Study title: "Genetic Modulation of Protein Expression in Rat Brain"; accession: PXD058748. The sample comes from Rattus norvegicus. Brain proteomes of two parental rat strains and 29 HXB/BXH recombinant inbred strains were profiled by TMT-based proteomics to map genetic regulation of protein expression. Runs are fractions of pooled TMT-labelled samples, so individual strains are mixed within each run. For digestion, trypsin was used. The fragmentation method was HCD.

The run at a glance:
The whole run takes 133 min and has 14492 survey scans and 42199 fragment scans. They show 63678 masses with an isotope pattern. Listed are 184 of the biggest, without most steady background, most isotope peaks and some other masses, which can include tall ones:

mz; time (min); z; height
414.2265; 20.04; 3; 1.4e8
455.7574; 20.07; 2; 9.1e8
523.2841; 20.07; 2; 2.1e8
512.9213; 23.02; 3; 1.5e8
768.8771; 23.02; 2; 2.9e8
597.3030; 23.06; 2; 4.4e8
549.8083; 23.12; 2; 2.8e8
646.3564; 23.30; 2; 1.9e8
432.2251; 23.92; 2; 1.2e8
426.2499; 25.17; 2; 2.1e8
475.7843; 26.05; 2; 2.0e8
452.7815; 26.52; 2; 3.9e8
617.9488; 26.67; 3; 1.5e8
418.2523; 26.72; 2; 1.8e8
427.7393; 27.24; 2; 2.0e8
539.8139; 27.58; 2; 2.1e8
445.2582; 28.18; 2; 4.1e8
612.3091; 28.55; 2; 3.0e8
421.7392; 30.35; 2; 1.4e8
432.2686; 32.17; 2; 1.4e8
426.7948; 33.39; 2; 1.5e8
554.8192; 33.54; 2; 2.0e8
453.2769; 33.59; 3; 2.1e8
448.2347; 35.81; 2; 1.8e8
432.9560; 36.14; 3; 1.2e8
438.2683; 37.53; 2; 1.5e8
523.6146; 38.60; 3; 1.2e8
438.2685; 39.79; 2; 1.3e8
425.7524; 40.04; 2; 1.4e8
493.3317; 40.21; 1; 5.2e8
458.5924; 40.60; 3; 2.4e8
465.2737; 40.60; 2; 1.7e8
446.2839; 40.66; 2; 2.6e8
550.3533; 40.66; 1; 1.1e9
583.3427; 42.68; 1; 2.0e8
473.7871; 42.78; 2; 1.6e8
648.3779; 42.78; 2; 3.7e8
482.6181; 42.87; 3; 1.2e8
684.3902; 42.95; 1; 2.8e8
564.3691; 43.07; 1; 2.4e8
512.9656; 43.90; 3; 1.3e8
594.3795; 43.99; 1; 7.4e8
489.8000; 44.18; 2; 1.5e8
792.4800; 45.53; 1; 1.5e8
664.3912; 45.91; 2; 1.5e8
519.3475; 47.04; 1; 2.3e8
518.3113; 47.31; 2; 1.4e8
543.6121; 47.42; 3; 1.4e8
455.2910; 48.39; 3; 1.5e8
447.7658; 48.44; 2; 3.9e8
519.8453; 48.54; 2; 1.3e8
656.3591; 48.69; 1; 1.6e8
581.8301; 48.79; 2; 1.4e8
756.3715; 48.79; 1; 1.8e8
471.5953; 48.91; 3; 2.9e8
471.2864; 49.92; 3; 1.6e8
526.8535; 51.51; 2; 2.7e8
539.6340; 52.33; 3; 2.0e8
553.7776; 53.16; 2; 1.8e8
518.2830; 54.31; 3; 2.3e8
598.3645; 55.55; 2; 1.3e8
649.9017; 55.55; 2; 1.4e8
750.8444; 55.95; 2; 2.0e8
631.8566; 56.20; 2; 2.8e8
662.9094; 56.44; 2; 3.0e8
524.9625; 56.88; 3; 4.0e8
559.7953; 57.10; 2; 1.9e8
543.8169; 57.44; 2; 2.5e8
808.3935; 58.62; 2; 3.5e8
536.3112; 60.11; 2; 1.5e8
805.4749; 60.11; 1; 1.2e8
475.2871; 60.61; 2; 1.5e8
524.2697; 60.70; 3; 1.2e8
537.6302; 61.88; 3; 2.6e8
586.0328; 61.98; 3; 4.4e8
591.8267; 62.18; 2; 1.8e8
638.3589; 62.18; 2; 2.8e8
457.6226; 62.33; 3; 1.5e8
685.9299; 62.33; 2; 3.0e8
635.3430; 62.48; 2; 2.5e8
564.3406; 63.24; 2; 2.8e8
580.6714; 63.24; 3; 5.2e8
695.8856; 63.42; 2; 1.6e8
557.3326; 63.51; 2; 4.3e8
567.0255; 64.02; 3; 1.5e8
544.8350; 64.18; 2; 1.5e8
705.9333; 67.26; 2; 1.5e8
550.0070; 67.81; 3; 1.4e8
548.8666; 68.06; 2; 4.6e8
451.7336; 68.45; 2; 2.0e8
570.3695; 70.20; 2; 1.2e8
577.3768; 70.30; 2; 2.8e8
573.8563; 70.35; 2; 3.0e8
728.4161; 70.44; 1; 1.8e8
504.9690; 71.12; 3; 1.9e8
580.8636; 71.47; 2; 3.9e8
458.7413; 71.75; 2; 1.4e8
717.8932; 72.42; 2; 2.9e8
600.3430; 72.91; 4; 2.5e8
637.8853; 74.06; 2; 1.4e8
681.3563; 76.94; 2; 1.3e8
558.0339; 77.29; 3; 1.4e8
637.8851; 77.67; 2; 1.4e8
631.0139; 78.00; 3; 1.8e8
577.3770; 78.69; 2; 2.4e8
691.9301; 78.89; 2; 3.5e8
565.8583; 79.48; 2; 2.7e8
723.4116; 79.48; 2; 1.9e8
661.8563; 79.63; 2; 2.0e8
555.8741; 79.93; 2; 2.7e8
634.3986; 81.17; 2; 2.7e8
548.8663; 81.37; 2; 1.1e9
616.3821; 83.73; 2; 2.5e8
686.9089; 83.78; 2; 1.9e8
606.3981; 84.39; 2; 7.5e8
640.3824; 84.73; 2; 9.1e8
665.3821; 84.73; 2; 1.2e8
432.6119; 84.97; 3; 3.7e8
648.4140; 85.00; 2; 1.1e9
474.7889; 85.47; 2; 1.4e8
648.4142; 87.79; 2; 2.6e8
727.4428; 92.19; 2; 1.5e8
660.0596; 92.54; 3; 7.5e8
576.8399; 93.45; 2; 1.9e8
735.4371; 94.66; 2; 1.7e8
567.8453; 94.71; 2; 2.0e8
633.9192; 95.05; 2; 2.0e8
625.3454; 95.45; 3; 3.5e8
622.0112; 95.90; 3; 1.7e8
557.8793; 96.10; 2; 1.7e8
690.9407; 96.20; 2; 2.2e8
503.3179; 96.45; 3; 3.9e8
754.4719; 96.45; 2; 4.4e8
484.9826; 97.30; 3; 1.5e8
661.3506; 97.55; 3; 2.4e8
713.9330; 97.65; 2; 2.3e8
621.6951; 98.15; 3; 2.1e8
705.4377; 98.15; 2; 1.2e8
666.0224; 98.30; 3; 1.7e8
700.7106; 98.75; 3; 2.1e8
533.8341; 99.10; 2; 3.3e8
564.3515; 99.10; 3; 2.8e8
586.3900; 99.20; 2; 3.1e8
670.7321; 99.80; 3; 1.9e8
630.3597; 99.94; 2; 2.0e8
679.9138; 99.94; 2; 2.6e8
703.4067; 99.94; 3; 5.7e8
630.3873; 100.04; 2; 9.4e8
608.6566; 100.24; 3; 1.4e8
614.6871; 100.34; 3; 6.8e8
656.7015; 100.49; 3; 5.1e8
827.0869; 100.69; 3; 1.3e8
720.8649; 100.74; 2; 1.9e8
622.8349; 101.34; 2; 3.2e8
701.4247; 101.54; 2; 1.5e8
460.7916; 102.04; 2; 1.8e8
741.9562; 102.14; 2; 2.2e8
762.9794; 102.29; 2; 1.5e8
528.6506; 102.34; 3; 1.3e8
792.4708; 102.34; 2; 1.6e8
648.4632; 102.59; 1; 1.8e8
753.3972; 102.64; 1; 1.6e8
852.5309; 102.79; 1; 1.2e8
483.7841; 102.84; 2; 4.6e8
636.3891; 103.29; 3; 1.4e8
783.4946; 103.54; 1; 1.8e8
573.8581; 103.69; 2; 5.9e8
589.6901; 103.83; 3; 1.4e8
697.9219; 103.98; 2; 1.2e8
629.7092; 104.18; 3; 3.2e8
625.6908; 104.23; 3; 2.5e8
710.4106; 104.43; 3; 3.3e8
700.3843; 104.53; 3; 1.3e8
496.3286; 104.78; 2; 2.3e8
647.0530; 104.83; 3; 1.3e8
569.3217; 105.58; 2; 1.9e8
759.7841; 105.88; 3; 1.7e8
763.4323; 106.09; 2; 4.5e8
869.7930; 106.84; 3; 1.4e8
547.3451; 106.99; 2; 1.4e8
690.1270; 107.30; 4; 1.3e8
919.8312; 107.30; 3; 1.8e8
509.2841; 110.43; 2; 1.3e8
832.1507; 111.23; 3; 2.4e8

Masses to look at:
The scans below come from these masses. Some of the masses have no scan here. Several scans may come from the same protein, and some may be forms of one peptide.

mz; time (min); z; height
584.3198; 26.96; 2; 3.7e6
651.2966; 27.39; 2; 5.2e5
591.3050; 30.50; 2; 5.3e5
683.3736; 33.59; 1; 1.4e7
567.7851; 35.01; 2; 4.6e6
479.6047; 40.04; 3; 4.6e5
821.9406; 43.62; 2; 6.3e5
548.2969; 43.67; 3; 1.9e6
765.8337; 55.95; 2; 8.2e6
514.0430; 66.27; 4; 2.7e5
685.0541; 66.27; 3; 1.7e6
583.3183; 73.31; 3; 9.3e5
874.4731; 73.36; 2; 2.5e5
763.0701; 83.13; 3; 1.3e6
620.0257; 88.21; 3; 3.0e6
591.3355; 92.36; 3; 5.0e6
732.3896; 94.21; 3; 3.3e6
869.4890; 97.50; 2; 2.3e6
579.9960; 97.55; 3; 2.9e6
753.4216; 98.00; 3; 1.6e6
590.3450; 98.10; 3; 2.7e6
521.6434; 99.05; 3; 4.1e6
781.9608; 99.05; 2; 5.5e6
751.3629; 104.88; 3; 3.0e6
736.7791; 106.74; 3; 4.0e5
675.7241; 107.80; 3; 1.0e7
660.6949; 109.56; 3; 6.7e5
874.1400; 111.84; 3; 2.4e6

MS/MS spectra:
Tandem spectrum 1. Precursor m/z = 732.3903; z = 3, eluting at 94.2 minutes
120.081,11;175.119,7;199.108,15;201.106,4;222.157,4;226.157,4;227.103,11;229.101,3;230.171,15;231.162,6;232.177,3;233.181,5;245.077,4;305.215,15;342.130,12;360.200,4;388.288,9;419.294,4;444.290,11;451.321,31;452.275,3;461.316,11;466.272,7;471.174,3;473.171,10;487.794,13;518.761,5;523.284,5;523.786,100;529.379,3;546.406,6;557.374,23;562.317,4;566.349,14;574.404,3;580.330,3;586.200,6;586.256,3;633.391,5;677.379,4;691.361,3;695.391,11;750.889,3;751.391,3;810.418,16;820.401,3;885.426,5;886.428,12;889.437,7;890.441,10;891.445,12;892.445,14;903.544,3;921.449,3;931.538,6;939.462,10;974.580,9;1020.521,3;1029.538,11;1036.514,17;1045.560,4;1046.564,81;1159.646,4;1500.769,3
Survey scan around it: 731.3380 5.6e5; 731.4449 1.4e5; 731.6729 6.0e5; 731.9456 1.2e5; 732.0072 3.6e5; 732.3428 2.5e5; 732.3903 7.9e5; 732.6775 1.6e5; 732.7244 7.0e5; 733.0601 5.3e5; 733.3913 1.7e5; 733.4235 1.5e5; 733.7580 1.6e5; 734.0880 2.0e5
Potential peptides:
* (tmtpro)-RIPMEDIPEDEDK(tmtpro) [0.99]
Source protein: 1-acyl-sn-glycerol-3-phosphate acyltransferase delta (Agpat4, Q924S1)
Matched peaks: 199.11 [internal PE-CO]; 201.11 [internal PM-CO]; 227.10 [internal PE]; 229.10 [internal PM]; 231.16 [b1++]; 245.08 [internal ED]; 305.22 [cleaved tag]; 342.13 [internal PED]; 451.32 [y1]; 461.32 [b1]; 466.27 [b5++]; 471.17 [internal PEDE]; 473.17 [internal PMED]; 518.76 [y6++]; 523.79 [b6++]; 546.41 [a2]; 557.37 [b2-NH3]; 566.35 [y2]; 574.40 [b2]; 580.33 [b7++]; 586.20 [internal PEDED]; 586.26 [internal PMEDI]; 677.38 [y3-H2O]; 695.39 [y3]; 750.89 [b10++]; 751.39 [b10++ 13C]; 810.42 [y4]; 903.54 [a5]; 921.45 [y5-H2O]; 931.54 [b5]; 939.46 [y5]; 1029.54 [b6-NH3]; 1036.51 [y6]; 1046.56 [b6]; 1159.65 [b7]; 1500.77 [b10]
Probable co-eluting peptide: (tmtpro)-AADEEAFEDNSEEYIR/3 at m/z 731.34, with 175.12 [y1]; 562.32 [b3]; 691.36 [b4]; 820.40 [b5]; 891.45 [b6]

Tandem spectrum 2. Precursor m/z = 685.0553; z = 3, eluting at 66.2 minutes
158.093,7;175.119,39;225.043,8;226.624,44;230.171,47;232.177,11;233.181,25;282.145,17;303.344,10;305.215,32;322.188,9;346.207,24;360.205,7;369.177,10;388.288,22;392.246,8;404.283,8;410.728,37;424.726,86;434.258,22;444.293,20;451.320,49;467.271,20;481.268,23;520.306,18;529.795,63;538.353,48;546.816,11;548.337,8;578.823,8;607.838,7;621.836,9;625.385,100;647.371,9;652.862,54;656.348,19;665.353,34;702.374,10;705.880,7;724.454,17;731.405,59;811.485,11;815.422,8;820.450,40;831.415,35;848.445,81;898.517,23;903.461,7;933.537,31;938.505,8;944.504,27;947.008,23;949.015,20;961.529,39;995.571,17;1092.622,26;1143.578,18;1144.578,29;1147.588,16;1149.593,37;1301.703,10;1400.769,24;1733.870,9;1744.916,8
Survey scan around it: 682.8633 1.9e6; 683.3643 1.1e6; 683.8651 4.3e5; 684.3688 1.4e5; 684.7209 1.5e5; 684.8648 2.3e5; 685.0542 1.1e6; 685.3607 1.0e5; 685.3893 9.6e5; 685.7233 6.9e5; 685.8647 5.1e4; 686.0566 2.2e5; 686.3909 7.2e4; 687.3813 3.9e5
Potential peptides:
* (tmtpro)-EREELPPSSVSSK(tmtpro) [0.99]
Source protein: RAB11-binding protein RELCH (Relch, A0A8I5ZRA1)
Matched peaks: 282.15 [internal PPS]; 305.22 [cleaved tag]; 360.21 [b3++]; 369.18 [internal PPSS]; 424.73 [b4++]; 434.26 [b1]; 451.32 [y1]; 481.27 [b5++]; 529.80 [b6++]; 538.35 [y2]; 546.82 [y8++]; 621.84 [b8++]; 625.39 [y3]; 656.35 [b9-H2O++]; 665.35 [b9++]; 702.37 [b3-NH3]; 705.88 [b10-H2O++]; 724.45 [y4]; 811.49 [y5]; 820.45 [a4]; 831.42 [b4-NH3]; 848.45 [b4]; 898.52 [y6]; 933.54 [a5]; 944.50 [b5-NH3]; 961.53 [b5]; 995.57 [y7]; 1092.62 [y8]

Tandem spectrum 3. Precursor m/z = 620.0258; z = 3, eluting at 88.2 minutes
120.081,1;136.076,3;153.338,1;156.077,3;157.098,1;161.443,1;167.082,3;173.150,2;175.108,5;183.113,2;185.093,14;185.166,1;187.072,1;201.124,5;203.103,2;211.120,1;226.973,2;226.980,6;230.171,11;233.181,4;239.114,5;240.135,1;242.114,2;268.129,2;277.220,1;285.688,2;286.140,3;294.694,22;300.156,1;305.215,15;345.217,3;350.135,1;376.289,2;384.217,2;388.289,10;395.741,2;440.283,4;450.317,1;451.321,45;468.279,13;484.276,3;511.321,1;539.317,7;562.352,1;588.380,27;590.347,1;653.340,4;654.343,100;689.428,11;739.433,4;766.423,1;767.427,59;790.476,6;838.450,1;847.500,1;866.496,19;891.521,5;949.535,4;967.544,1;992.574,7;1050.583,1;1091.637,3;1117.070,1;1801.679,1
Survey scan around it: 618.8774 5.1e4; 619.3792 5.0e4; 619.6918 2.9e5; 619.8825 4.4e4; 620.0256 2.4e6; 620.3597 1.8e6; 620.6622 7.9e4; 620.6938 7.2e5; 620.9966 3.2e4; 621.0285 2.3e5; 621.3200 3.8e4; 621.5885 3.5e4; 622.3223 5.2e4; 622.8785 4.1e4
Potential peptides:
* (tmtpro)-YADIVTTTTHK(tmtpro) [0.99]
Source protein: Serine hydroxymethyltransferase (Shmt2, A6HQW0)
Matched peaks: 136.08 [imm(Y)]; 175.11 [internal TT-CO]; 183.11 [internal VT-H2O]; 185.09 [internal TT-H2O]; 187.07 [internal AD]; 201.12 [internal VT]; 203.10 [internal TT]; 211.12 [internal TH-CO]; 239.11 [internal TH]; 294.69 [y2++]; 300.16 [internal ADI]; 305.22 [cleaved tag]; 345.22 [y3++]; 395.74 [y4++]; 440.28 [a1]; 451.32 [y1]; 468.28 [b1]; 511.32 [a2]; 539.32 [b2]; 588.38 [y2]; 654.34 [b3]; 689.43 [y3]; 739.43 [a4]; 767.43 [b4]; 790.48 [y4]; 866.50 [b5]; 891.52 [y5]; 949.54 [b6-H2O]; 967.54 [b6]; 992.57 [y6]; 1050.58 [b7-H2O]; 1091.64 [y7]

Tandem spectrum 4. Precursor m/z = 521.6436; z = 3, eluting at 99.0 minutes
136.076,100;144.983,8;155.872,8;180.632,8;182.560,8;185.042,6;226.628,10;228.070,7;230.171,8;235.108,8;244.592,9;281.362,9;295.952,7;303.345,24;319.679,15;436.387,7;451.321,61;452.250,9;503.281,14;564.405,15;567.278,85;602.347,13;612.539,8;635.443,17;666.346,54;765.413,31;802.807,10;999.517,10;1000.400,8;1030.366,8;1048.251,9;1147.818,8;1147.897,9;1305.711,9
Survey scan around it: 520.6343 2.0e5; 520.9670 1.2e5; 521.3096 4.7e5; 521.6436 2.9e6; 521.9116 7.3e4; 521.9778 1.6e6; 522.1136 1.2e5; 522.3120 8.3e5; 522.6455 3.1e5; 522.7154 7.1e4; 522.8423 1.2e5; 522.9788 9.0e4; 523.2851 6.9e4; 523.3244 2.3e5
Potential peptides:
* (tmtpro)-M(ox)DVVYALK(tmtpro) [0.99]
Source protein: Histone H4 (H4c2, P62804)
Matched peaks: 136.08 [imm(Y)]; 235.11 [internal YA]; 451.32 [y1]; 452.25 [b1]; 503.28 [b2-CH4SO]; 564.41 [y2]; 567.28 [b2]; 602.35 [b3-CH4SO]; 635.44 [y3]; 666.35 [b3]; 765.41 [b4]; 999.52 [b6]

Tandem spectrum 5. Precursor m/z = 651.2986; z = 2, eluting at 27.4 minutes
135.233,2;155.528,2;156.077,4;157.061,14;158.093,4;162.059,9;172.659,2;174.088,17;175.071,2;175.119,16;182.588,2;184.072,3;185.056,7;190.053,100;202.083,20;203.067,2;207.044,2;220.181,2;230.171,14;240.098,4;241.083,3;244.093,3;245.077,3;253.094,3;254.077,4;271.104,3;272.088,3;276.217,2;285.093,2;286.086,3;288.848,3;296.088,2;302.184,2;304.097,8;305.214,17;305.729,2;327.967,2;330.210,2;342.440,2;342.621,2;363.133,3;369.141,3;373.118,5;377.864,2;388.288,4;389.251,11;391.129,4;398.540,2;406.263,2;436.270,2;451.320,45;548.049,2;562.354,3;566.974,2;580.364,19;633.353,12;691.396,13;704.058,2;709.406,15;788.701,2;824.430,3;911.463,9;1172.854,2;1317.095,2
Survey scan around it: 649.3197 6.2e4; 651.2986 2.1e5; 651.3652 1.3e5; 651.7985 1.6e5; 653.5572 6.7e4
Potential peptides:
* (ac)-M(ox)NSSDEEK(tmtpro) [0.95]
Source protein: Shootin-1 (Shtn1, A0MZ67)
Matched peaks: 157.06 [internal SS-H2O]; 162.06 [a1]; 174.09 [internal NS-CO]; 175.07 [internal SS]; 184.07 [internal NS-H2O]; 185.06 [internal SD-H2O]; 190.05 [b1]; 202.08 [internal NS]; 203.07 [internal SD]; 240.10 [b2-CH4SO]; 245.08 [internal DE]; 286.09 [b2-H2O]; 304.10 [b2]; 305.21 [cleaved tag]; 363.13 [a3]; 373.12 [b3-H2O]; 391.13 [b3]; 451.32 [y1]; 562.35 [y2-H2O]; 580.36 [y2]; 691.40 [y3-H2O]; 709.41 [y3]; 824.43 [y4]; 911.46 [y5]

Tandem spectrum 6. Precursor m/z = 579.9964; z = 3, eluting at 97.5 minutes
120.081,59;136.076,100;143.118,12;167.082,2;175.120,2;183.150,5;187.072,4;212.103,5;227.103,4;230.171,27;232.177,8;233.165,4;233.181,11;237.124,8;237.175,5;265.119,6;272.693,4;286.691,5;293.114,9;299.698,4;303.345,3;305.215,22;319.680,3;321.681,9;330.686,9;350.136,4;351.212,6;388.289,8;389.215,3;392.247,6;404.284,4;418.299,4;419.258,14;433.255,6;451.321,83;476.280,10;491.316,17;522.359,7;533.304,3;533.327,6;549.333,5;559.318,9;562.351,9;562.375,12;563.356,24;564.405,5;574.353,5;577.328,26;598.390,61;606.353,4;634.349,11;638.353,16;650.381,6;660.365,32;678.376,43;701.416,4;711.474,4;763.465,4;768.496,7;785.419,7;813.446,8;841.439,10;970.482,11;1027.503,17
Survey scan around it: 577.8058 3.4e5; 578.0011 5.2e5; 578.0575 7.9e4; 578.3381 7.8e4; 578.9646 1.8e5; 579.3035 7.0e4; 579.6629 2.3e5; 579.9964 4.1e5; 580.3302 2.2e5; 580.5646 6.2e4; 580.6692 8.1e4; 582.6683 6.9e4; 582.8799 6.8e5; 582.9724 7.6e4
Potential peptides:
* (tmtpro)-NGTTYEGIFK(tmtpro) [0.99]
Source protein: Ataxin 2-like (Atxn2l, A0A0G2JYE0)
Matched peaks: 120.08 [imm(F)]; 136.08 [imm(Y)]; 187.07 [internal EG]; 237.12 [internal TY-CO]; 265.12 [internal TY]; 293.11 [internal YE]; 299.70 [y2++]; 305.22 [cleaved tag]; 350.14 [internal YEG]; 419.26 [b1]; 451.32 [y1]; 476.28 [b2]; 549.33 [a3]; 559.32 [b3-H2O]; 577.33 [b3]; 598.39 [y2]; 650.38 [a4]; 660.37 [y9++]; 678.38 [b4]; 711.47 [y3]; 768.50 [y4]; 813.45 [a5]; 841.44 [b5]; 970.48 [b6]; 1027.50 [b7]

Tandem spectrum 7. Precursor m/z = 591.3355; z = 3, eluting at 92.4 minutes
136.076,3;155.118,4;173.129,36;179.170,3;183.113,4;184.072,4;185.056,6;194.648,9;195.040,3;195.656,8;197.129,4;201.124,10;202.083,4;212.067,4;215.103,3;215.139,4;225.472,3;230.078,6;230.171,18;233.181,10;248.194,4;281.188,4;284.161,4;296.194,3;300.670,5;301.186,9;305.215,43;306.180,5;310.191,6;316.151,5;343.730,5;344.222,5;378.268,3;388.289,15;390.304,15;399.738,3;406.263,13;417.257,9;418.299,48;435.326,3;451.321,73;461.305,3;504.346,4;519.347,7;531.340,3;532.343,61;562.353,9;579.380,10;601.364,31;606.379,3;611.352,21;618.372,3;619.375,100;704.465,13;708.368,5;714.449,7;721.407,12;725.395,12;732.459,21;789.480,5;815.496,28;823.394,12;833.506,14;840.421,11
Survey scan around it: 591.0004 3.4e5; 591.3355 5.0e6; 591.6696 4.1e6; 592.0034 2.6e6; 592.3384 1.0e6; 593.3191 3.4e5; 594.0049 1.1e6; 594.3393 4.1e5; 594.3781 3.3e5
Potential peptides:
* (tmtpro)-INSITVDNC(cam)K(tmtpro) [0.99]
Source protein: Adenylyl cyclase-associated protein 1 (Cap1, Q08163)
Matched peaks: 173.13 [internal SI-CO]; 183.11 [internal SI-H2O]; 184.07 [internal NS-H2O]; 197.13 [internal IT-H2O]; 201.12 [internal SI]; 202.08 [internal NS]; 215.10 [internal VD]; 215.14 [internal IT]; 230.08 [internal DN]; 305.22 [cleaved tag]; 306.18 [y2++]; 316.15 [internal TVD]; 390.30 [a1]; 418.30 [b1]; 451.32 [y1]; 504.35 [a2]; 532.34 [b2]; 601.36 [b3-H2O]; 611.35 [y2]; 619.38 [b3]; 704.47 [a4]; 708.37 [y3-NH3]; 714.45 [b4-H2O]; 725.40 [y3]; 732.46 [b4]; 815.50 [b5-H2O]; 823.39 [y4-NH3]; 833.51 [b5]; 840.42 [y4]

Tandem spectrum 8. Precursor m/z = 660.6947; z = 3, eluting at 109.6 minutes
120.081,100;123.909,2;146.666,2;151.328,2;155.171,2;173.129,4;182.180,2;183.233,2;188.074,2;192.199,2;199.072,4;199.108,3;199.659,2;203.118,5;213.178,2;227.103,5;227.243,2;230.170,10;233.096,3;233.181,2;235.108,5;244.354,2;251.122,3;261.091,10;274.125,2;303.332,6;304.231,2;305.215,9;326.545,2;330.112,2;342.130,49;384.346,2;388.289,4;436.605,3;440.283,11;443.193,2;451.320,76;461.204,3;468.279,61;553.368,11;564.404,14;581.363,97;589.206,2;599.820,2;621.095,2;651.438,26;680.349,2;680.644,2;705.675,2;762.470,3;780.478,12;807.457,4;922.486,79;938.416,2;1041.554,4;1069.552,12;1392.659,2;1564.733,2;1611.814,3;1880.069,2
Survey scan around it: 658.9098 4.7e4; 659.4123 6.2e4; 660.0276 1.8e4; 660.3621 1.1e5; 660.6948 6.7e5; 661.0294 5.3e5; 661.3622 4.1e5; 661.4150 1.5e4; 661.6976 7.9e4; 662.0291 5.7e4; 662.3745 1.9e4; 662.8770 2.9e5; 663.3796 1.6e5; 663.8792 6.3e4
Potential peptides:
* (tmtpro)-YLPEDFMESLK(tmtpro) [0.99]
Source protein: Protein-tyrosine kinase 2-beta (Ptk2b, P70600)
Matched peaks: 120.08 [imm(F)]; 199.11 [internal PE-CO]; 227.10 [internal PE]; 233.10 [internal ME-CO]; 261.09 [internal ME]; 305.22 [cleaved tag]; 342.13 [internal PED]; 440.28 [a1]; 451.32 [y1]; 461.20 [internal MESL]; 468.28 [b1]; 553.37 [a2]; 564.40 [y2]; 581.36 [b2]; 651.44 [y3]; 762.47 [y4-H2O]; 780.48 [y4]; 807.46 [b4]; 922.49 [b5]; 1041.55 [y6-NH3]; 1069.55 [b6]

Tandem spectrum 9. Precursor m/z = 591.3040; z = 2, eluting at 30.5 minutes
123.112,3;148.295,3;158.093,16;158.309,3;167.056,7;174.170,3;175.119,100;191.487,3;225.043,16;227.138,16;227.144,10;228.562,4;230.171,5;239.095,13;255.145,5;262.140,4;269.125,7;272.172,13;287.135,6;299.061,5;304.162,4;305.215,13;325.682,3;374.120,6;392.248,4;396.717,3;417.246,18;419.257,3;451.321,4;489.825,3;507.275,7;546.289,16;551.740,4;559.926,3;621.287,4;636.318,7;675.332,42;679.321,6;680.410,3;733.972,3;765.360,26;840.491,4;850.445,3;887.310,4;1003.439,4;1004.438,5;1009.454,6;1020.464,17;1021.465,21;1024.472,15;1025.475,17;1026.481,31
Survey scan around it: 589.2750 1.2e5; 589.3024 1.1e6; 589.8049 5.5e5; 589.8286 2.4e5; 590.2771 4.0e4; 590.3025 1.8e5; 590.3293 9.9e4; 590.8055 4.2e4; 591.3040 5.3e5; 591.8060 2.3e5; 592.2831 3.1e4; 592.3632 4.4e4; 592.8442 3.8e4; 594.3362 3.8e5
Potential peptides:
* (tmtpro)-SDEELER [0.70]
* (tmtpro)-SDEEIER [0.15]
Source protein: U4/U6 small nuclear ribonucleoprotein Prp31 (Prpf31, A6KS26)
Matched peaks for the leading candidate: 158.09 [y1-NH3]; 175.12 [y1]; 287.14 [y2-NH3]; 304.16 [y2]; 305.22 [cleaved tag]; 374.12 [internal DEE]; 392.25 [b1]; 417.25 [y3]; 507.28 [b2]; 546.29 [y4]; 636.32 [b3]; 675.33 [y5]; 765.36 [b4]

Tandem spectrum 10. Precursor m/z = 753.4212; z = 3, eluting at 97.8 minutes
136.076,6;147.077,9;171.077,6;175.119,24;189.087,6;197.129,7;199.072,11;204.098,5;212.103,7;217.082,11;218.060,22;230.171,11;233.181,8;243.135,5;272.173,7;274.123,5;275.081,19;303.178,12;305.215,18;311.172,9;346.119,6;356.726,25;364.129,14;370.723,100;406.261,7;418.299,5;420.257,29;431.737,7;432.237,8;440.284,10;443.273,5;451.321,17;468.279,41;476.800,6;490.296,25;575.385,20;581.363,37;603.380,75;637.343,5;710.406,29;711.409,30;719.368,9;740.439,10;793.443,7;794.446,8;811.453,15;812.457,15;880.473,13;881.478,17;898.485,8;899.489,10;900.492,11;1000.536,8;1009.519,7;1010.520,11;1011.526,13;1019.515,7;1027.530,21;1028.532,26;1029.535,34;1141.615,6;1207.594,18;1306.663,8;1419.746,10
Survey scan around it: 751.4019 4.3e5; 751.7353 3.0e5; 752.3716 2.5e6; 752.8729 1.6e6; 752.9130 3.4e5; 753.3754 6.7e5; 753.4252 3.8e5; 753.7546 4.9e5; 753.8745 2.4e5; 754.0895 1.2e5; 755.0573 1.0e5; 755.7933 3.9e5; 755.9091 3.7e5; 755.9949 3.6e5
Potential peptides:
* (tmtpro)-QGIHVLVSTSNVSSLEGAR [0.99]
Source protein: Fatty acid synthase (Fasn, P12785)
Matched peaks: 175.12 [y1]; 303.18 [y3]; 305.22 [cleaved tag]; 370.72 [b4++]; 420.26 [b5++]; 476.80 [b6++]; 490.30 [b2]; 575.39 [a3]; 603.38 [b3]; 719.37 [y7]; 740.44 [b4]; 1019.52 [y10]; 1207.59 [y12]; 1306.66 [y13]; 1419.75 [y14]

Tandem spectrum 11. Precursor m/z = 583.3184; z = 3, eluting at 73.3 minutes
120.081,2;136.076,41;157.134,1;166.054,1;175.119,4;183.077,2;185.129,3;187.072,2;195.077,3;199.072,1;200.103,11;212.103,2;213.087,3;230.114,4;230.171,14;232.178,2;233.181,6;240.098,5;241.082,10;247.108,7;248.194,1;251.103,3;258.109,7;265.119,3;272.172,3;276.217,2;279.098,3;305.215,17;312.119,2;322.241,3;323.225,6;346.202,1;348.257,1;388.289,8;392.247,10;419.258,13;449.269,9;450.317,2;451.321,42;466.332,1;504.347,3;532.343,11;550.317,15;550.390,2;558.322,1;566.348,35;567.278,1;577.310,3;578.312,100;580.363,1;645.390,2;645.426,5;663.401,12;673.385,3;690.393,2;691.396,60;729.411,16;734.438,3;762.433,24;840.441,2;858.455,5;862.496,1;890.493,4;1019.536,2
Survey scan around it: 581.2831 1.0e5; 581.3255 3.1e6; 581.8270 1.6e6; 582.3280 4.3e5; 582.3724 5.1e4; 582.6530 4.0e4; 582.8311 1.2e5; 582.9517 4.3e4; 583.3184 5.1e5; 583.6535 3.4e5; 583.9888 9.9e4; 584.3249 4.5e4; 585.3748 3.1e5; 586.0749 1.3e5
Potential peptides:
* (tmtpro)-SGELAQEYDK(tmtpro) [0.99]
Source protein: Structural maintenance of chromosomes protein 1A (Smc1a, Q9Z1M9)
Matched peaks: 136.08 [imm(Y)]; 157.13 [internal LA-CO]; 185.13 [internal LA]; 187.07 [internal GE]; 200.10 [internal AQ]; 230.11 [internal QE-CO]; 240.10 [internal QE-H2O]; 251.10 [internal YD-CO]; 258.11 [internal QE]; 279.10 [internal YD]; 305.22 [cleaved tag]; 392.25 [b1]; 449.27 [b2]; 451.32 [y1]; 550.32 [a3]; 566.35 [y2]; 577.31 [precursor-H2O+++]; 578.31 [b3]; 663.40 [a4]; 673.39 [b4-H2O]; 691.40 [b4]; 729.41 [y3]; 734.44 [a5]; 762.43 [b5]; 840.44 [y4-H2O]; 858.46 [y4]; 862.50 [a6]; 890.49 [b6]; 1019.54 [b7]

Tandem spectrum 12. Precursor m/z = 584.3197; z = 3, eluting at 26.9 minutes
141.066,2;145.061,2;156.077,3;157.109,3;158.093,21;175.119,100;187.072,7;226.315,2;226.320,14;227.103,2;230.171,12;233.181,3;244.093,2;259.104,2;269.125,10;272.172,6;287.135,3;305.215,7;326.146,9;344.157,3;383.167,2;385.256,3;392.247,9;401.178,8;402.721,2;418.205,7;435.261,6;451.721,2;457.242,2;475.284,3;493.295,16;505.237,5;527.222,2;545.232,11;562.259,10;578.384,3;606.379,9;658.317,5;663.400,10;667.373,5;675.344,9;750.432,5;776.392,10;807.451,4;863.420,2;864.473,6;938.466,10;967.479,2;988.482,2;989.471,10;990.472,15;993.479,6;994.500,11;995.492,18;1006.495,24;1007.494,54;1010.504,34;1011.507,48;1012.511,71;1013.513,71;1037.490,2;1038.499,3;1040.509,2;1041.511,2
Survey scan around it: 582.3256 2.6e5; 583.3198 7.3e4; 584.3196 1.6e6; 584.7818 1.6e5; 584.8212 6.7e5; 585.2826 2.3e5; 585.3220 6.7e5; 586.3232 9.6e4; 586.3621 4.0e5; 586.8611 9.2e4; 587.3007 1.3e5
Potential peptides:
* (tmtpro)-STLGSSRGPVSENR [0.90]
Source protein: Protein FAM110C (Fam110c, Q5RKJ0)
Matched peaks: 157.11 [y1-H2O]; 158.09 [y1-NH3]; 175.12 [y1]; 305.22 [cleaved tag]; 392.25 [b1]; 401.18 [y3-NH3]; 418.21 [y3]; 475.28 [b2-H2O]; 493.30 [b2]; 505.24 [y4]; 578.38 [a3]; 606.38 [b3]; 663.40 [b4]; 667.37 [b11++]; 750.43 [b5]

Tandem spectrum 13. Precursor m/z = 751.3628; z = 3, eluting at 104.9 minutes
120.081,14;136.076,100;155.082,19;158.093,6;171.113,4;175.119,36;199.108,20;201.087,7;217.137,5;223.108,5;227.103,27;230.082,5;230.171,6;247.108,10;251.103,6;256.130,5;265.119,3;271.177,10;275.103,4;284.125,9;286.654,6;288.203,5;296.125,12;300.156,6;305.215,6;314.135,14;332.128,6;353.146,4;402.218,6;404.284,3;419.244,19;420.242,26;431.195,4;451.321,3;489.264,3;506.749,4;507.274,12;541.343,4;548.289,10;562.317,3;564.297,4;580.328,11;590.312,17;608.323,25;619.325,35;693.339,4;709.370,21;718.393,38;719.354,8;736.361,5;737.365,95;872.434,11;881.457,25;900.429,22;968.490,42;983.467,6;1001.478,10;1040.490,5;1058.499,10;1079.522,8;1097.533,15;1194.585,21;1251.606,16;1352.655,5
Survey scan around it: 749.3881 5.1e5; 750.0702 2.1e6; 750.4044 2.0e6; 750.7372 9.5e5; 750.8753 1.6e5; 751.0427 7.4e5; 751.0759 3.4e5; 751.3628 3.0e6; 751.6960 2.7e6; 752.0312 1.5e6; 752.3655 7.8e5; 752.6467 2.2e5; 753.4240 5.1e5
Potential peptides:
* (tmtpro)-DSTEYTGPESYVAEMIR [0.99]
Source protein: Inositol 1,4,5-trisphosphate-gated calcium channel ITPR1 (Itpr1, P29994)
Matched peaks: 136.08 [imm(Y)]; 155.08 [internal GP]; 158.09 [y1-NH3]; 171.11 [internal VA]; 175.12 [y1]; 199.11 [internal PE-CO]; 201.09 [internal AE]; 223.11 [internal SY-CO]; 227.10 [internal PE]; 247.11 [internal YT-H2O]; 251.10 [internal SY]; 256.13 [internal TGP]; 265.12 [internal YT]; 271.18 [y2-NH3]; 284.13 [internal GPE]; 288.20 [y2]; 296.13 [internal PES-H2O]; 300.16 [internal VAE]; 305.22 [cleaved tag]; 314.14 [internal PES]; 332.13 [internal AEM]; 402.22 [y3-NH3]; 419.24 [y3]; 420.24 [b1]; 431.20 [internal VAEM]; 489.26 [b2-H2O]; 507.27 [b2]; 548.29 [y4]; 580.33 [a3]; 590.31 [b3-H2O]; 608.32 [b3]; 619.33 [y5]; 709.37 [a4]; 718.39 [y6]; 719.35 [b4-H2O]; 737.37 [b4]; 872.43 [a5]; 881.46 [y7]; 900.43 [b5]; 968.49 [y8]; 983.47 [b6-H2O]; 1001.48 [b6]; 1040.49 [b7-H2O]; 1058.50 [b7]; 1079.52 [y9-H2O]; 1097.53 [y9]; 1194.59 [y10]; 1251.61 [y11]; 1352.66 [y12]

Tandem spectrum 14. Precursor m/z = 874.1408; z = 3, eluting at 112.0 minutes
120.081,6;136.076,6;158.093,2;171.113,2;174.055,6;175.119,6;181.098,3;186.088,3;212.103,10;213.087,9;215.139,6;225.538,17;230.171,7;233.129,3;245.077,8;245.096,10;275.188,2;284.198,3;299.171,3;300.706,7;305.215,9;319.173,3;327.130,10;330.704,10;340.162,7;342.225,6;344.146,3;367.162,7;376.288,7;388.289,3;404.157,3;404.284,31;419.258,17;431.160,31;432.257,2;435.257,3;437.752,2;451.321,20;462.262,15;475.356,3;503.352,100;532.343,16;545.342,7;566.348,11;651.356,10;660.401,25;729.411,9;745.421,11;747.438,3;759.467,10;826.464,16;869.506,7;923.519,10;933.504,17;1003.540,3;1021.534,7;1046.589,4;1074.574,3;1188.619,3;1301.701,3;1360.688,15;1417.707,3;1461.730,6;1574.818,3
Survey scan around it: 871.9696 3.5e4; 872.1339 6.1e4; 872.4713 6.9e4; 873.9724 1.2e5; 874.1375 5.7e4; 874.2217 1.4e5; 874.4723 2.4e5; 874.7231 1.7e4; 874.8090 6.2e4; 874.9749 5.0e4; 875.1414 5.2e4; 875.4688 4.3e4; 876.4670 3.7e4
Potential peptides:
* (tmtpro)-VVPM(ox)ADIITPNQFEAELLSGR [0.99]
Source protein: Pyridoxal kinase (Pdxk, O35331)
Matched peaks: 120.08 [imm(F)]; 158.09 [y1-NH3]; 175.12 [y1]; 305.22 [cleaved tag]; 319.17 [y3]; 340.16 [internal PNQ]; 376.29 [a1]; 404.28 [b1]; 431.16 [internal PM(ox)AD]; 432.26 [y4]; 475.36 [a2]; 503.35 [b2]; 545.34 [y5]; 745.42 [y7]; 747.44 [b4]; 869.51 [b6-CH4SO]; 933.50 [b6]; 1021.53 [y9]; 1046.59 [b7]; 1360.69 [y12]; 1461.73 [y13]; 1574.82 [y14]

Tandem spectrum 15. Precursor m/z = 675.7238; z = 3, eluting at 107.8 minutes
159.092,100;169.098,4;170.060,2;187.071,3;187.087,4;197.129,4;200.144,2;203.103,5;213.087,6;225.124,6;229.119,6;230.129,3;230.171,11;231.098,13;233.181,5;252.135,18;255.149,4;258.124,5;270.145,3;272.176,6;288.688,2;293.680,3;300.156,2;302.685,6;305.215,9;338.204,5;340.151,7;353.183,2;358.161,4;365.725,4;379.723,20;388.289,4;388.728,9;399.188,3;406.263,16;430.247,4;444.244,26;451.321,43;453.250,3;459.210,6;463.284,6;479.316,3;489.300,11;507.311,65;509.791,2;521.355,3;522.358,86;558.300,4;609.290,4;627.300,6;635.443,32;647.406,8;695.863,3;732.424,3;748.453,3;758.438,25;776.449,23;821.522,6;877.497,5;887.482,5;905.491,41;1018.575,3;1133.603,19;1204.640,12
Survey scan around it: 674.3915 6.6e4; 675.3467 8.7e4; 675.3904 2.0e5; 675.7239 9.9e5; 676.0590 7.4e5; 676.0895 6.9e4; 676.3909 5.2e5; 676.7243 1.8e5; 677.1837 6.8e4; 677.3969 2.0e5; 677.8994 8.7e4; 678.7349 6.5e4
Potential peptides:
* (tmtpro)-TTPATELDAWLAK(tmtpro) [0.99]
Source protein: UPF0696 protein C11orf68 homolog (Bles03, Q566Q8)
Matched peaks: 159.09 [imm(W)]; 169.10 [internal PA]; 187.07 [internal DA]; 203.10 [internal TE-CO]; 213.09 [internal TE-H2O]; 229.12 [internal LD]; 230.13 [internal AW-CO]; 231.10 [internal TE]; 252.14 [internal TPA-H2O]; 258.12 [internal AW]; 270.15 [internal TPA]; 300.16 [internal LDA]; 305.22 [cleaved tag]; 340.15 [internal ELD-H2O]; 358.16 [internal ELD]; 399.19 [internal PATE]; 406.26 [b1]; 451.32 [y1]; 459.21 [internal TELD]; 479.32 [a2]; 489.30 [b2-H2O]; 507.31 [b2]; 522.36 [y2]; 627.30 [internal PATELD]; 635.44 [y3]; 748.45 [a5]; 758.44 [b5-H2O]; 776.45 [b5]; 821.52 [y4]; 877.50 [a6]; 887.48 [b6-H2O]; 905.49 [b6]; 1018.58 [b7]; 1133.60 [b8]; 1204.64 [b9]

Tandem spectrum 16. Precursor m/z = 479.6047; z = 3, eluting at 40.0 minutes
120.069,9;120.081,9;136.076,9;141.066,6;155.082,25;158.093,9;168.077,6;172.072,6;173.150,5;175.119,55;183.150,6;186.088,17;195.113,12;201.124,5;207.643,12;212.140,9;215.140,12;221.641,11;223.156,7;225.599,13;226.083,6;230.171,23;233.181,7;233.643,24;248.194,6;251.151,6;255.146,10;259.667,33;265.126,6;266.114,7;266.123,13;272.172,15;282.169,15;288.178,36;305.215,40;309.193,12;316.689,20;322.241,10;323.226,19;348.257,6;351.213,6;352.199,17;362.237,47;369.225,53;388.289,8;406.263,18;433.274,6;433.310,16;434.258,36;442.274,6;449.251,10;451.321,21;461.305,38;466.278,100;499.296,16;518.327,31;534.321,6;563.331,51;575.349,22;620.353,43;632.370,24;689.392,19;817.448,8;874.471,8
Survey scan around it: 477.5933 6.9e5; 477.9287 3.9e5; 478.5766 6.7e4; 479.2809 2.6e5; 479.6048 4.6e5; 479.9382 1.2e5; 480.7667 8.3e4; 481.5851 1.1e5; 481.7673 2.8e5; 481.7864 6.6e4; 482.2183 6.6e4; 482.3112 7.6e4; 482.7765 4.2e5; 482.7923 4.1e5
Potential peptides:
* (tmtpro)-GVGGGGQGPPPPR [0.99]
Source protein: Protein PRRC2A (Prrc2a, Q6MG48)
Matched peaks: 155.08 [internal GP]; 158.09 [y1-NH3]; 172.07 [internal GGG]; 175.12 [y1]; 186.09 [internal GQ]; 195.11 [internal PP]; 233.64 [y4++]; 255.15 [y2-NH3]; 272.17 [y2]; 282.17 [y5++]; 305.22 [cleaved tag]; 351.21 [y3-H2O]; 352.20 [y3-NH3]; 362.24 [b1]; 369.23 [y3]; 433.31 [a2]; 449.25 [y4-NH3]; 461.31 [b2]; 466.28 [y4]; 518.33 [b3]; 563.33 [y5]; 575.35 [b4]; 620.35 [y6]; 632.37 [b5]; 689.39 [b6]; 817.45 [b7]; 874.47 [b8]

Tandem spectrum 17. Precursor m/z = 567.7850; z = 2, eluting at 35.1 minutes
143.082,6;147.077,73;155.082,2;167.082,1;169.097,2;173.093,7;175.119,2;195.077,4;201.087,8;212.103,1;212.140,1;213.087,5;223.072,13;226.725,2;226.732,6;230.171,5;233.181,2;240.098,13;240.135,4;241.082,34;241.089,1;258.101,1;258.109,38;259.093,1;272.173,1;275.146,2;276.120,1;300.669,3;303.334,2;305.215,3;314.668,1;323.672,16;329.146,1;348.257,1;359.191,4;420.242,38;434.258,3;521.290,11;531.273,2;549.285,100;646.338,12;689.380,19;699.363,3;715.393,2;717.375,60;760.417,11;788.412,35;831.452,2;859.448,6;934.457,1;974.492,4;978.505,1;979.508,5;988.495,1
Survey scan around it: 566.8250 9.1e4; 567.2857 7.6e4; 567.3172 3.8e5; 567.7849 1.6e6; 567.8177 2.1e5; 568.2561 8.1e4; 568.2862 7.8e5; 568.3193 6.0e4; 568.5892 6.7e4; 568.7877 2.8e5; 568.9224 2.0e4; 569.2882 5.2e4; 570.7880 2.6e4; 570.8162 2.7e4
Potential peptides:
* (tmtpro)-DEPAAAEQ [0.99]
Source protein: Coiled-coil domain-containing protein 32 (Ccdc32, Q561K4)
Matched peaks: 143.08 [internal AA]; 147.08 [y1]; 169.10 [internal PA]; 173.09 [internal AE-CO]; 201.09 [internal AE]; 240.14 [internal PAA]; 258.11 [y2-H2O]; 259.09 [y2-NH3]; 276.12 [y2]; 305.22 [cleaved tag]; 329.15 [y3-H2O]; 420.24 [b1]; 521.29 [a2]; 531.27 [b2-H2O]; 549.29 [b2]; 646.34 [b3]; 689.38 [a4]; 699.36 [b4-H2O]; 717.38 [b4]; 760.42 [a5]; 788.41 [b5]; 831.45 [a6]; 859.45 [b6]; 988.50 [b7]

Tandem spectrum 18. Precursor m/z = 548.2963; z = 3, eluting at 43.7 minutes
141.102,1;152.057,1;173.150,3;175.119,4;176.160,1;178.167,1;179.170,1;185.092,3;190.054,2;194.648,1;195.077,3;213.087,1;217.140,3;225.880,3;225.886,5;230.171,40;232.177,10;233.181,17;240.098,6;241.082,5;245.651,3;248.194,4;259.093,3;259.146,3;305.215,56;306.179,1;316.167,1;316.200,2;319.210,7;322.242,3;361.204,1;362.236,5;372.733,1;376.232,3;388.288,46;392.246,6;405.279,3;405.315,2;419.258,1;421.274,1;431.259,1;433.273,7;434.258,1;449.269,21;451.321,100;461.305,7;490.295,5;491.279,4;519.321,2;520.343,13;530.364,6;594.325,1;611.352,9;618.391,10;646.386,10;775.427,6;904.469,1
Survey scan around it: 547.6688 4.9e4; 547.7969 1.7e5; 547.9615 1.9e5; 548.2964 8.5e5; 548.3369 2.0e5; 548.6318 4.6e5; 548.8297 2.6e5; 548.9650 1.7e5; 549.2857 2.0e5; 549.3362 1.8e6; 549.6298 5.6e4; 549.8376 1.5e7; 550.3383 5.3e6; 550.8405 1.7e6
Potential peptides:
* (tmtpro)-QGGVEEQC(cam)K(tmtpro) [0.99]
Source protein: Dedicator of cytokinesis 9 (Dock9, F1LSM8)
Matched peaks: 305.22 [cleaved tag]; 306.18 [y2++]; 405.28 [a1]; 433.27 [b1]; 451.32 [y1]; 490.30 [b2]; 519.32 [a3]; 594.33 [y2-NH3]; 611.35 [y2]; 618.39 [a4]; 646.39 [b4]; 775.43 [b5]; 904.47 [b6]

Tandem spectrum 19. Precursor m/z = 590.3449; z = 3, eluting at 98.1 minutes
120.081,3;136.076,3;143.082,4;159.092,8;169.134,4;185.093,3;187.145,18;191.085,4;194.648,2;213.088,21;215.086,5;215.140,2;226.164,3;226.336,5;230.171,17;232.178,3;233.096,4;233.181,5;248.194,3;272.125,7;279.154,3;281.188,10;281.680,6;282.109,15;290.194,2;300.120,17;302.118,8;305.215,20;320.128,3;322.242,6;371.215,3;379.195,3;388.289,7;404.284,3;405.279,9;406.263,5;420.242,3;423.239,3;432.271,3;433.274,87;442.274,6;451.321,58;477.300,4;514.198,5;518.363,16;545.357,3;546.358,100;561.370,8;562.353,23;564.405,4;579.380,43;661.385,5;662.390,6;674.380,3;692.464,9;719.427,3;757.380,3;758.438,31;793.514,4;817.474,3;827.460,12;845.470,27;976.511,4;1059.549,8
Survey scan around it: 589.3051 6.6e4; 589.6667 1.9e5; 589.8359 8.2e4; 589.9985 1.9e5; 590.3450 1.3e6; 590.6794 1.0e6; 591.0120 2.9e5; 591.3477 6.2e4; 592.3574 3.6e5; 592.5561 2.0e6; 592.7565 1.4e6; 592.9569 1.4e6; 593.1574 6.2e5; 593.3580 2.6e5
Potential peptides:
* (tmtpro)-QLPDSMTIQK(tmtpro) [0.99]
Source protein: Tubulin-specific chaperone E (Tbce, Q5FVQ9)
Matched peaks: 185.09 [internal PD-CO]; 187.15 [internal TI-CO]; 213.09 [internal PD]; 215.09 [internal MT-H2O]; 215.14 [internal TI]; 226.16 [y1++]; 233.10 [internal MT]; 281.68 [y2-NH3++]; 282.11 [internal PDS-H2O]; 290.19 [y2++]; 300.12 [internal PDS]; 302.12 [internal SMT-H2O]; 305.22 [cleaved tag]; 320.13 [internal SMT]; 405.28 [a1]; 433.27 [b1]; 451.32 [y1]; 518.36 [a2]; 546.36 [b2]; 561.37 [y2-H2O]; 562.35 [y2-NH3]; 579.38 [y2]; 692.46 [y3]; 758.44 [b4]; 793.51 [y4]; 817.47 [a5]; 827.46 [b5-H2O]; 845.47 [b5]; 976.51 [b6]; 1059.55 [b7-H2O]

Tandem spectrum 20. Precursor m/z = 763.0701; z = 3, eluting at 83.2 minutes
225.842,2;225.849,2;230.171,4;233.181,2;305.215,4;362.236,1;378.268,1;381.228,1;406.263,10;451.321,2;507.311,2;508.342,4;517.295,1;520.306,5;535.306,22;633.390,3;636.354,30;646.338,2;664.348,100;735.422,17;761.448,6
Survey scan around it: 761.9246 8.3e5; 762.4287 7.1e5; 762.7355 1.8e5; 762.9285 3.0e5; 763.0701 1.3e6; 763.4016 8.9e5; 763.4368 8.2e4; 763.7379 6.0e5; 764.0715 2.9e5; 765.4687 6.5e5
Potential peptides:
* (tmtpro)-SGALQIESSEETDQGK(tmtpro) [0.90]
Source protein: Receptor-type tyrosine-protein phosphatase S (Ptprs, Q64605)
Matched peaks: 305.22 [cleaved tag]; 451.32 [y1]; 508.34 [y2]; 520.31 [b3]; 633.39 [b4]; 761.45 [b5]

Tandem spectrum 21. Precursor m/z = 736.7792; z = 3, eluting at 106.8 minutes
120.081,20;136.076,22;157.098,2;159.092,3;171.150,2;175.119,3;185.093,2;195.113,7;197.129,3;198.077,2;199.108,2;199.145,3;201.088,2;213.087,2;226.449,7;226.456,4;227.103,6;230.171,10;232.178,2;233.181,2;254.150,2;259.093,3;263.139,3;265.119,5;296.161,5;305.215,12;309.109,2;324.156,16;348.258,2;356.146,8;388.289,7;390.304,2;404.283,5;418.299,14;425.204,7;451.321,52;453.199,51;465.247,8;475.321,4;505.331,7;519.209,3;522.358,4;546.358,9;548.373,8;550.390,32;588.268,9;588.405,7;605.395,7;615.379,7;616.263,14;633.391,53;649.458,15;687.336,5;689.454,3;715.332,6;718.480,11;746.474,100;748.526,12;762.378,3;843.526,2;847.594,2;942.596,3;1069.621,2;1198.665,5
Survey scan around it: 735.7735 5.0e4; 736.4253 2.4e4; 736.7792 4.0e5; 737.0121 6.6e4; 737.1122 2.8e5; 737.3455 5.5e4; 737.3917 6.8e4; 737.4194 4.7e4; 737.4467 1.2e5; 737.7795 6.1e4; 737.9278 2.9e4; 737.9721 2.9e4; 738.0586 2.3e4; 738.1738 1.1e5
Potential peptides:
* (tmtpro)-LSQLPPEEYVVVVK(tmtpro) [0.99]
Source protein: Protein-tyrosine kinase 2-beta (Ptk2b, P70600)
Matched peaks: 136.08 [imm(Y)]; 171.15 [internal VV-CO]; 195.11 [internal PP]; 199.11 [internal PE-CO]; 199.15 [internal VV]; 227.10 [internal PE]; 259.09 [internal EE]; 263.14 [internal YV]; 305.22 [cleaved tag]; 324.16 [internal PPE]; 356.15 [internal PEE]; 390.30 [a1]; 418.30 [b1]; 451.32 [y1]; 453.20 [internal PPEE]; 505.33 [b2]; 519.21 [internal PEEY]; 550.39 [y2]; 605.40 [a3]; 615.38 [b3-H2O]; 616.26 [internal PPEEY]; 633.39 [b3]; 649.46 [y3]; 715.33 [internal PPEEYV]; 718.48 [a4]; 746.47 [b4]; 748.53 [y4]; 843.53 [b5]; 847.59 [y5]; 1069.62 [b7]; 1198.67 [b8]

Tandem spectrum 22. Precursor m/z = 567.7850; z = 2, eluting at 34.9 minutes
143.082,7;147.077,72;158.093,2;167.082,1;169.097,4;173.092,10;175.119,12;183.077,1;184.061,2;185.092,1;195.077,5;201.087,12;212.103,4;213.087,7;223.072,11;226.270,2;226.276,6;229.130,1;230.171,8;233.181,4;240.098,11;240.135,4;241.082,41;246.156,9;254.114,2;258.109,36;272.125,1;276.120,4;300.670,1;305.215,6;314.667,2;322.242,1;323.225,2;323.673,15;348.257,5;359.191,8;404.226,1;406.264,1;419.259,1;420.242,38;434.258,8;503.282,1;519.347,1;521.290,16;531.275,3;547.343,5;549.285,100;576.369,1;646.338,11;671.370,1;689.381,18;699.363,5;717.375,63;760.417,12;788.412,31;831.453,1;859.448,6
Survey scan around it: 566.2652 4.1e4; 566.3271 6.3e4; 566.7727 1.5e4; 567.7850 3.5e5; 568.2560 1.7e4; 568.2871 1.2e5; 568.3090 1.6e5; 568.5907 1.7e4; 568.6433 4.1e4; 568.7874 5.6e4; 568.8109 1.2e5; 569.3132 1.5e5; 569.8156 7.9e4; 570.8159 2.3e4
Same precursor as scan 17 and at about the same time. Shared peaks include scan 17's b1, b2, b3, b4, b5, b6, y1 and y2.
Potential peptides:
* (tmtpro)-DEPAAAEQ [0.99]
Source protein: Coiled-coil domain-containing protein 32 (Ccdc32, Q561K4)
Matched peaks: 143.08 [internal AA]; 147.08 [y1]; 169.10 [internal PA]; 173.09 [internal AE-CO]; 183.08 [internal AE-H2O]; 201.09 [internal AE]; 240.14 [internal PAA]; 254.11 [internal AAE-H2O]; 258.11 [y2-H2O]; 272.13 [internal AAE]; 276.12 [y2]; 305.22 [cleaved tag]; 420.24 [b1]; 521.29 [a2]; 531.28 [b2-H2O]; 549.29 [b2]; 646.34 [b3]; 689.38 [a4]; 699.36 [b4-H2O]; 717.38 [b4]; 760.42 [a5]; 788.41 [b5]; 831.45 [a6]; 859.45 [b6]

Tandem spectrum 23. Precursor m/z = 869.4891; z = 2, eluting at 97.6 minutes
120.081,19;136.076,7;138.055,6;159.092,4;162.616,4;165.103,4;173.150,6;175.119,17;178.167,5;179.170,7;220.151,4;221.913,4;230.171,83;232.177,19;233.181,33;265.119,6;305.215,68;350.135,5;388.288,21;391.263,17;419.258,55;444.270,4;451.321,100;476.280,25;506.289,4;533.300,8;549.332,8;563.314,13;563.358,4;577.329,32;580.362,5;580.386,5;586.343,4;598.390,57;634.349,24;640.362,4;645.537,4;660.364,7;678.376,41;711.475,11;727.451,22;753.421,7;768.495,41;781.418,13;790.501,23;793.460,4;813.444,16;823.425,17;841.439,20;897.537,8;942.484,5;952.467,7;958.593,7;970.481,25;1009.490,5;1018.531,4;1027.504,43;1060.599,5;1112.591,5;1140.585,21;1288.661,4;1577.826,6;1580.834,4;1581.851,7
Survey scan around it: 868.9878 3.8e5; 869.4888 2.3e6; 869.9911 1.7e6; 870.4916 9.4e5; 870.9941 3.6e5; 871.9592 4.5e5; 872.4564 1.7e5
Same neutral mass as scan 6, in a different charge state and at about the same time. The peaks in common include that scan's b5, b6, b7, y1, y2, y3, y4 and y9++.
Potential peptides:
* (tmtpro)-NGTTYEGIFK(tmtpro) [0.99]
Source protein: Ataxin 2-like (Atxn2l, A0A0G2JYE0)
Matched peaks: 120.08 [imm(F)]; 136.08 [imm(Y)]; 265.12 [internal TY]; 305.22 [cleaved tag]; 350.14 [internal YEG]; 391.26 [a1]; 419.26 [b1]; 451.32 [y1]; 476.28 [b2]; 549.33 [a3]; 577.33 [b3]; 598.39 [y2]; 660.36 [y9++]; 678.38 [b4]; 711.48 [y3]; 768.50 [y4]; 813.44 [a5]; 823.43 [b5-H2O]; 841.44 [b5]; 897.54 [y5]; 942.48 [a6]; 952.47 [b6-H2O]; 970.48 [b6]; 1009.49 [b7-H2O]; 1027.50 [b7]; 1060.60 [y6]; 1112.59 [a8]; 1140.59 [b8]

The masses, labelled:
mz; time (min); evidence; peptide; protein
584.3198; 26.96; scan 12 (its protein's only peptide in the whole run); (tmtpro)-STLGSSRGPVSENR; Fam110c (rests on one peptide)
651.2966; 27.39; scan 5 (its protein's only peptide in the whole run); (ac)-M(ox)NSSDEEK(tmtpro); Shtn1 (rests on one peptide)
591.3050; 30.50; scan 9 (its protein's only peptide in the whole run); (tmtpro)-SDEELER (I or L uncertain); Prpf31 (rests on one peptide)
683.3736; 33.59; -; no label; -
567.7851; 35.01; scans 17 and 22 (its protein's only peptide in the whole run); (tmtpro)-DEPAAAEQ; Ccdc32 (rests on one peptide)
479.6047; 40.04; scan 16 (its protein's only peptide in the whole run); (tmtpro)-GVGGGGQGPPPPR; Prrc2a (rests on one peptide)
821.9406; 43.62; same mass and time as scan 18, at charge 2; (tmtpro)-QGGVEEQC(cam)K(tmtpro); Dock9
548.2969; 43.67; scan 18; (tmtpro)-QGGVEEQC(cam)K(tmtpro); Dock9
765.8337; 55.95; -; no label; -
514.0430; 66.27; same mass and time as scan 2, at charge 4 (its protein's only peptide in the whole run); (tmtpro)-EREELPPSSVSSK(tmtpro); Relch (rests on one peptide)
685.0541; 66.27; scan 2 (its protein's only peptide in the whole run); (tmtpro)-EREELPPSSVSSK(tmtpro); Relch (rests on one peptide)
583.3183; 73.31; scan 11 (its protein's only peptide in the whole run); (tmtpro)-SGELAQEYDK(tmtpro); Smc1a (rests on one peptide)
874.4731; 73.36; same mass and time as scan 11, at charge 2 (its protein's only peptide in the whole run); (tmtpro)-SGELAQEYDK(tmtpro); Smc1a (rests on one peptide)
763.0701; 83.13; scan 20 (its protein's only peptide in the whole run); (tmtpro)-SGALQIESSEETDQGK(tmtpro); Ptprs (rests on one peptide)
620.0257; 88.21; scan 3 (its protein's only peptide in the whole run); (tmtpro)-YADIVTTTTHK(tmtpro); Shmt2 (rests on one peptide)
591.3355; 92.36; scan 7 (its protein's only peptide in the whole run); (tmtpro)-INSITVDNC(cam)K(tmtpro); Cap1 (rests on one peptide)
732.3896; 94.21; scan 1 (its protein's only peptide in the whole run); (tmtpro)-RIPMEDIPEDEDK(tmtpro); Agpat4 (rests on one peptide)
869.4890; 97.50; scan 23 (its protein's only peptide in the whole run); (tmtpro)-NGTTYEGIFK(tmtpro); Atxn2l (rests on one peptide)
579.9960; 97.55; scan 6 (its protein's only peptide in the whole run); (tmtpro)-NGTTYEGIFK(tmtpro); Atxn2l (rests on one peptide)
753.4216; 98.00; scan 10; (tmtpro)-QGIHVLVSTSNVSSLEGAR; Fasn
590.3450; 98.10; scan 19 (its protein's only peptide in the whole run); (tmtpro)-QLPDSMTIQK(tmtpro); Tbce (rests on one peptide)
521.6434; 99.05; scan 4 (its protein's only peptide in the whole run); (tmtpro)-M(ox)DVVYALK(tmtpro); H4c2 (rests on one peptide)
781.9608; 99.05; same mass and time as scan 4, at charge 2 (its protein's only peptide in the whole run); (tmtpro)-M(ox)DVVYALK(tmtpro); H4c2 (rests on one peptide)
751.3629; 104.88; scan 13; (tmtpro)-DSTEYTGPESYVAEMIR; Itpr1
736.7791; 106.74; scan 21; (tmtpro)-LSQLPPEEYVVVVK(tmtpro); Ptk2b
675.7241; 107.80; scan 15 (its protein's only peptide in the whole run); (tmtpro)-TTPATELDAWLAK(tmtpro); Bles03 (rests on one peptide)
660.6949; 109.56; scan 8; (tmtpro)-YLPEDFMESLK(tmtpro); Ptk2b
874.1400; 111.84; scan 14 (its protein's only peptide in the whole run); (tmtpro)-VVPM(ox)ADIITPNQFEAELLSGR; Pdxk (rests on one peptide)

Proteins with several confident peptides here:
- Scans 8 and 21: 2 peptides of Protein-tyrosine kinase 2-beta (Ptk2b, P70600). These scans cover residues 135-145 and 898-911 of its 1009 residues.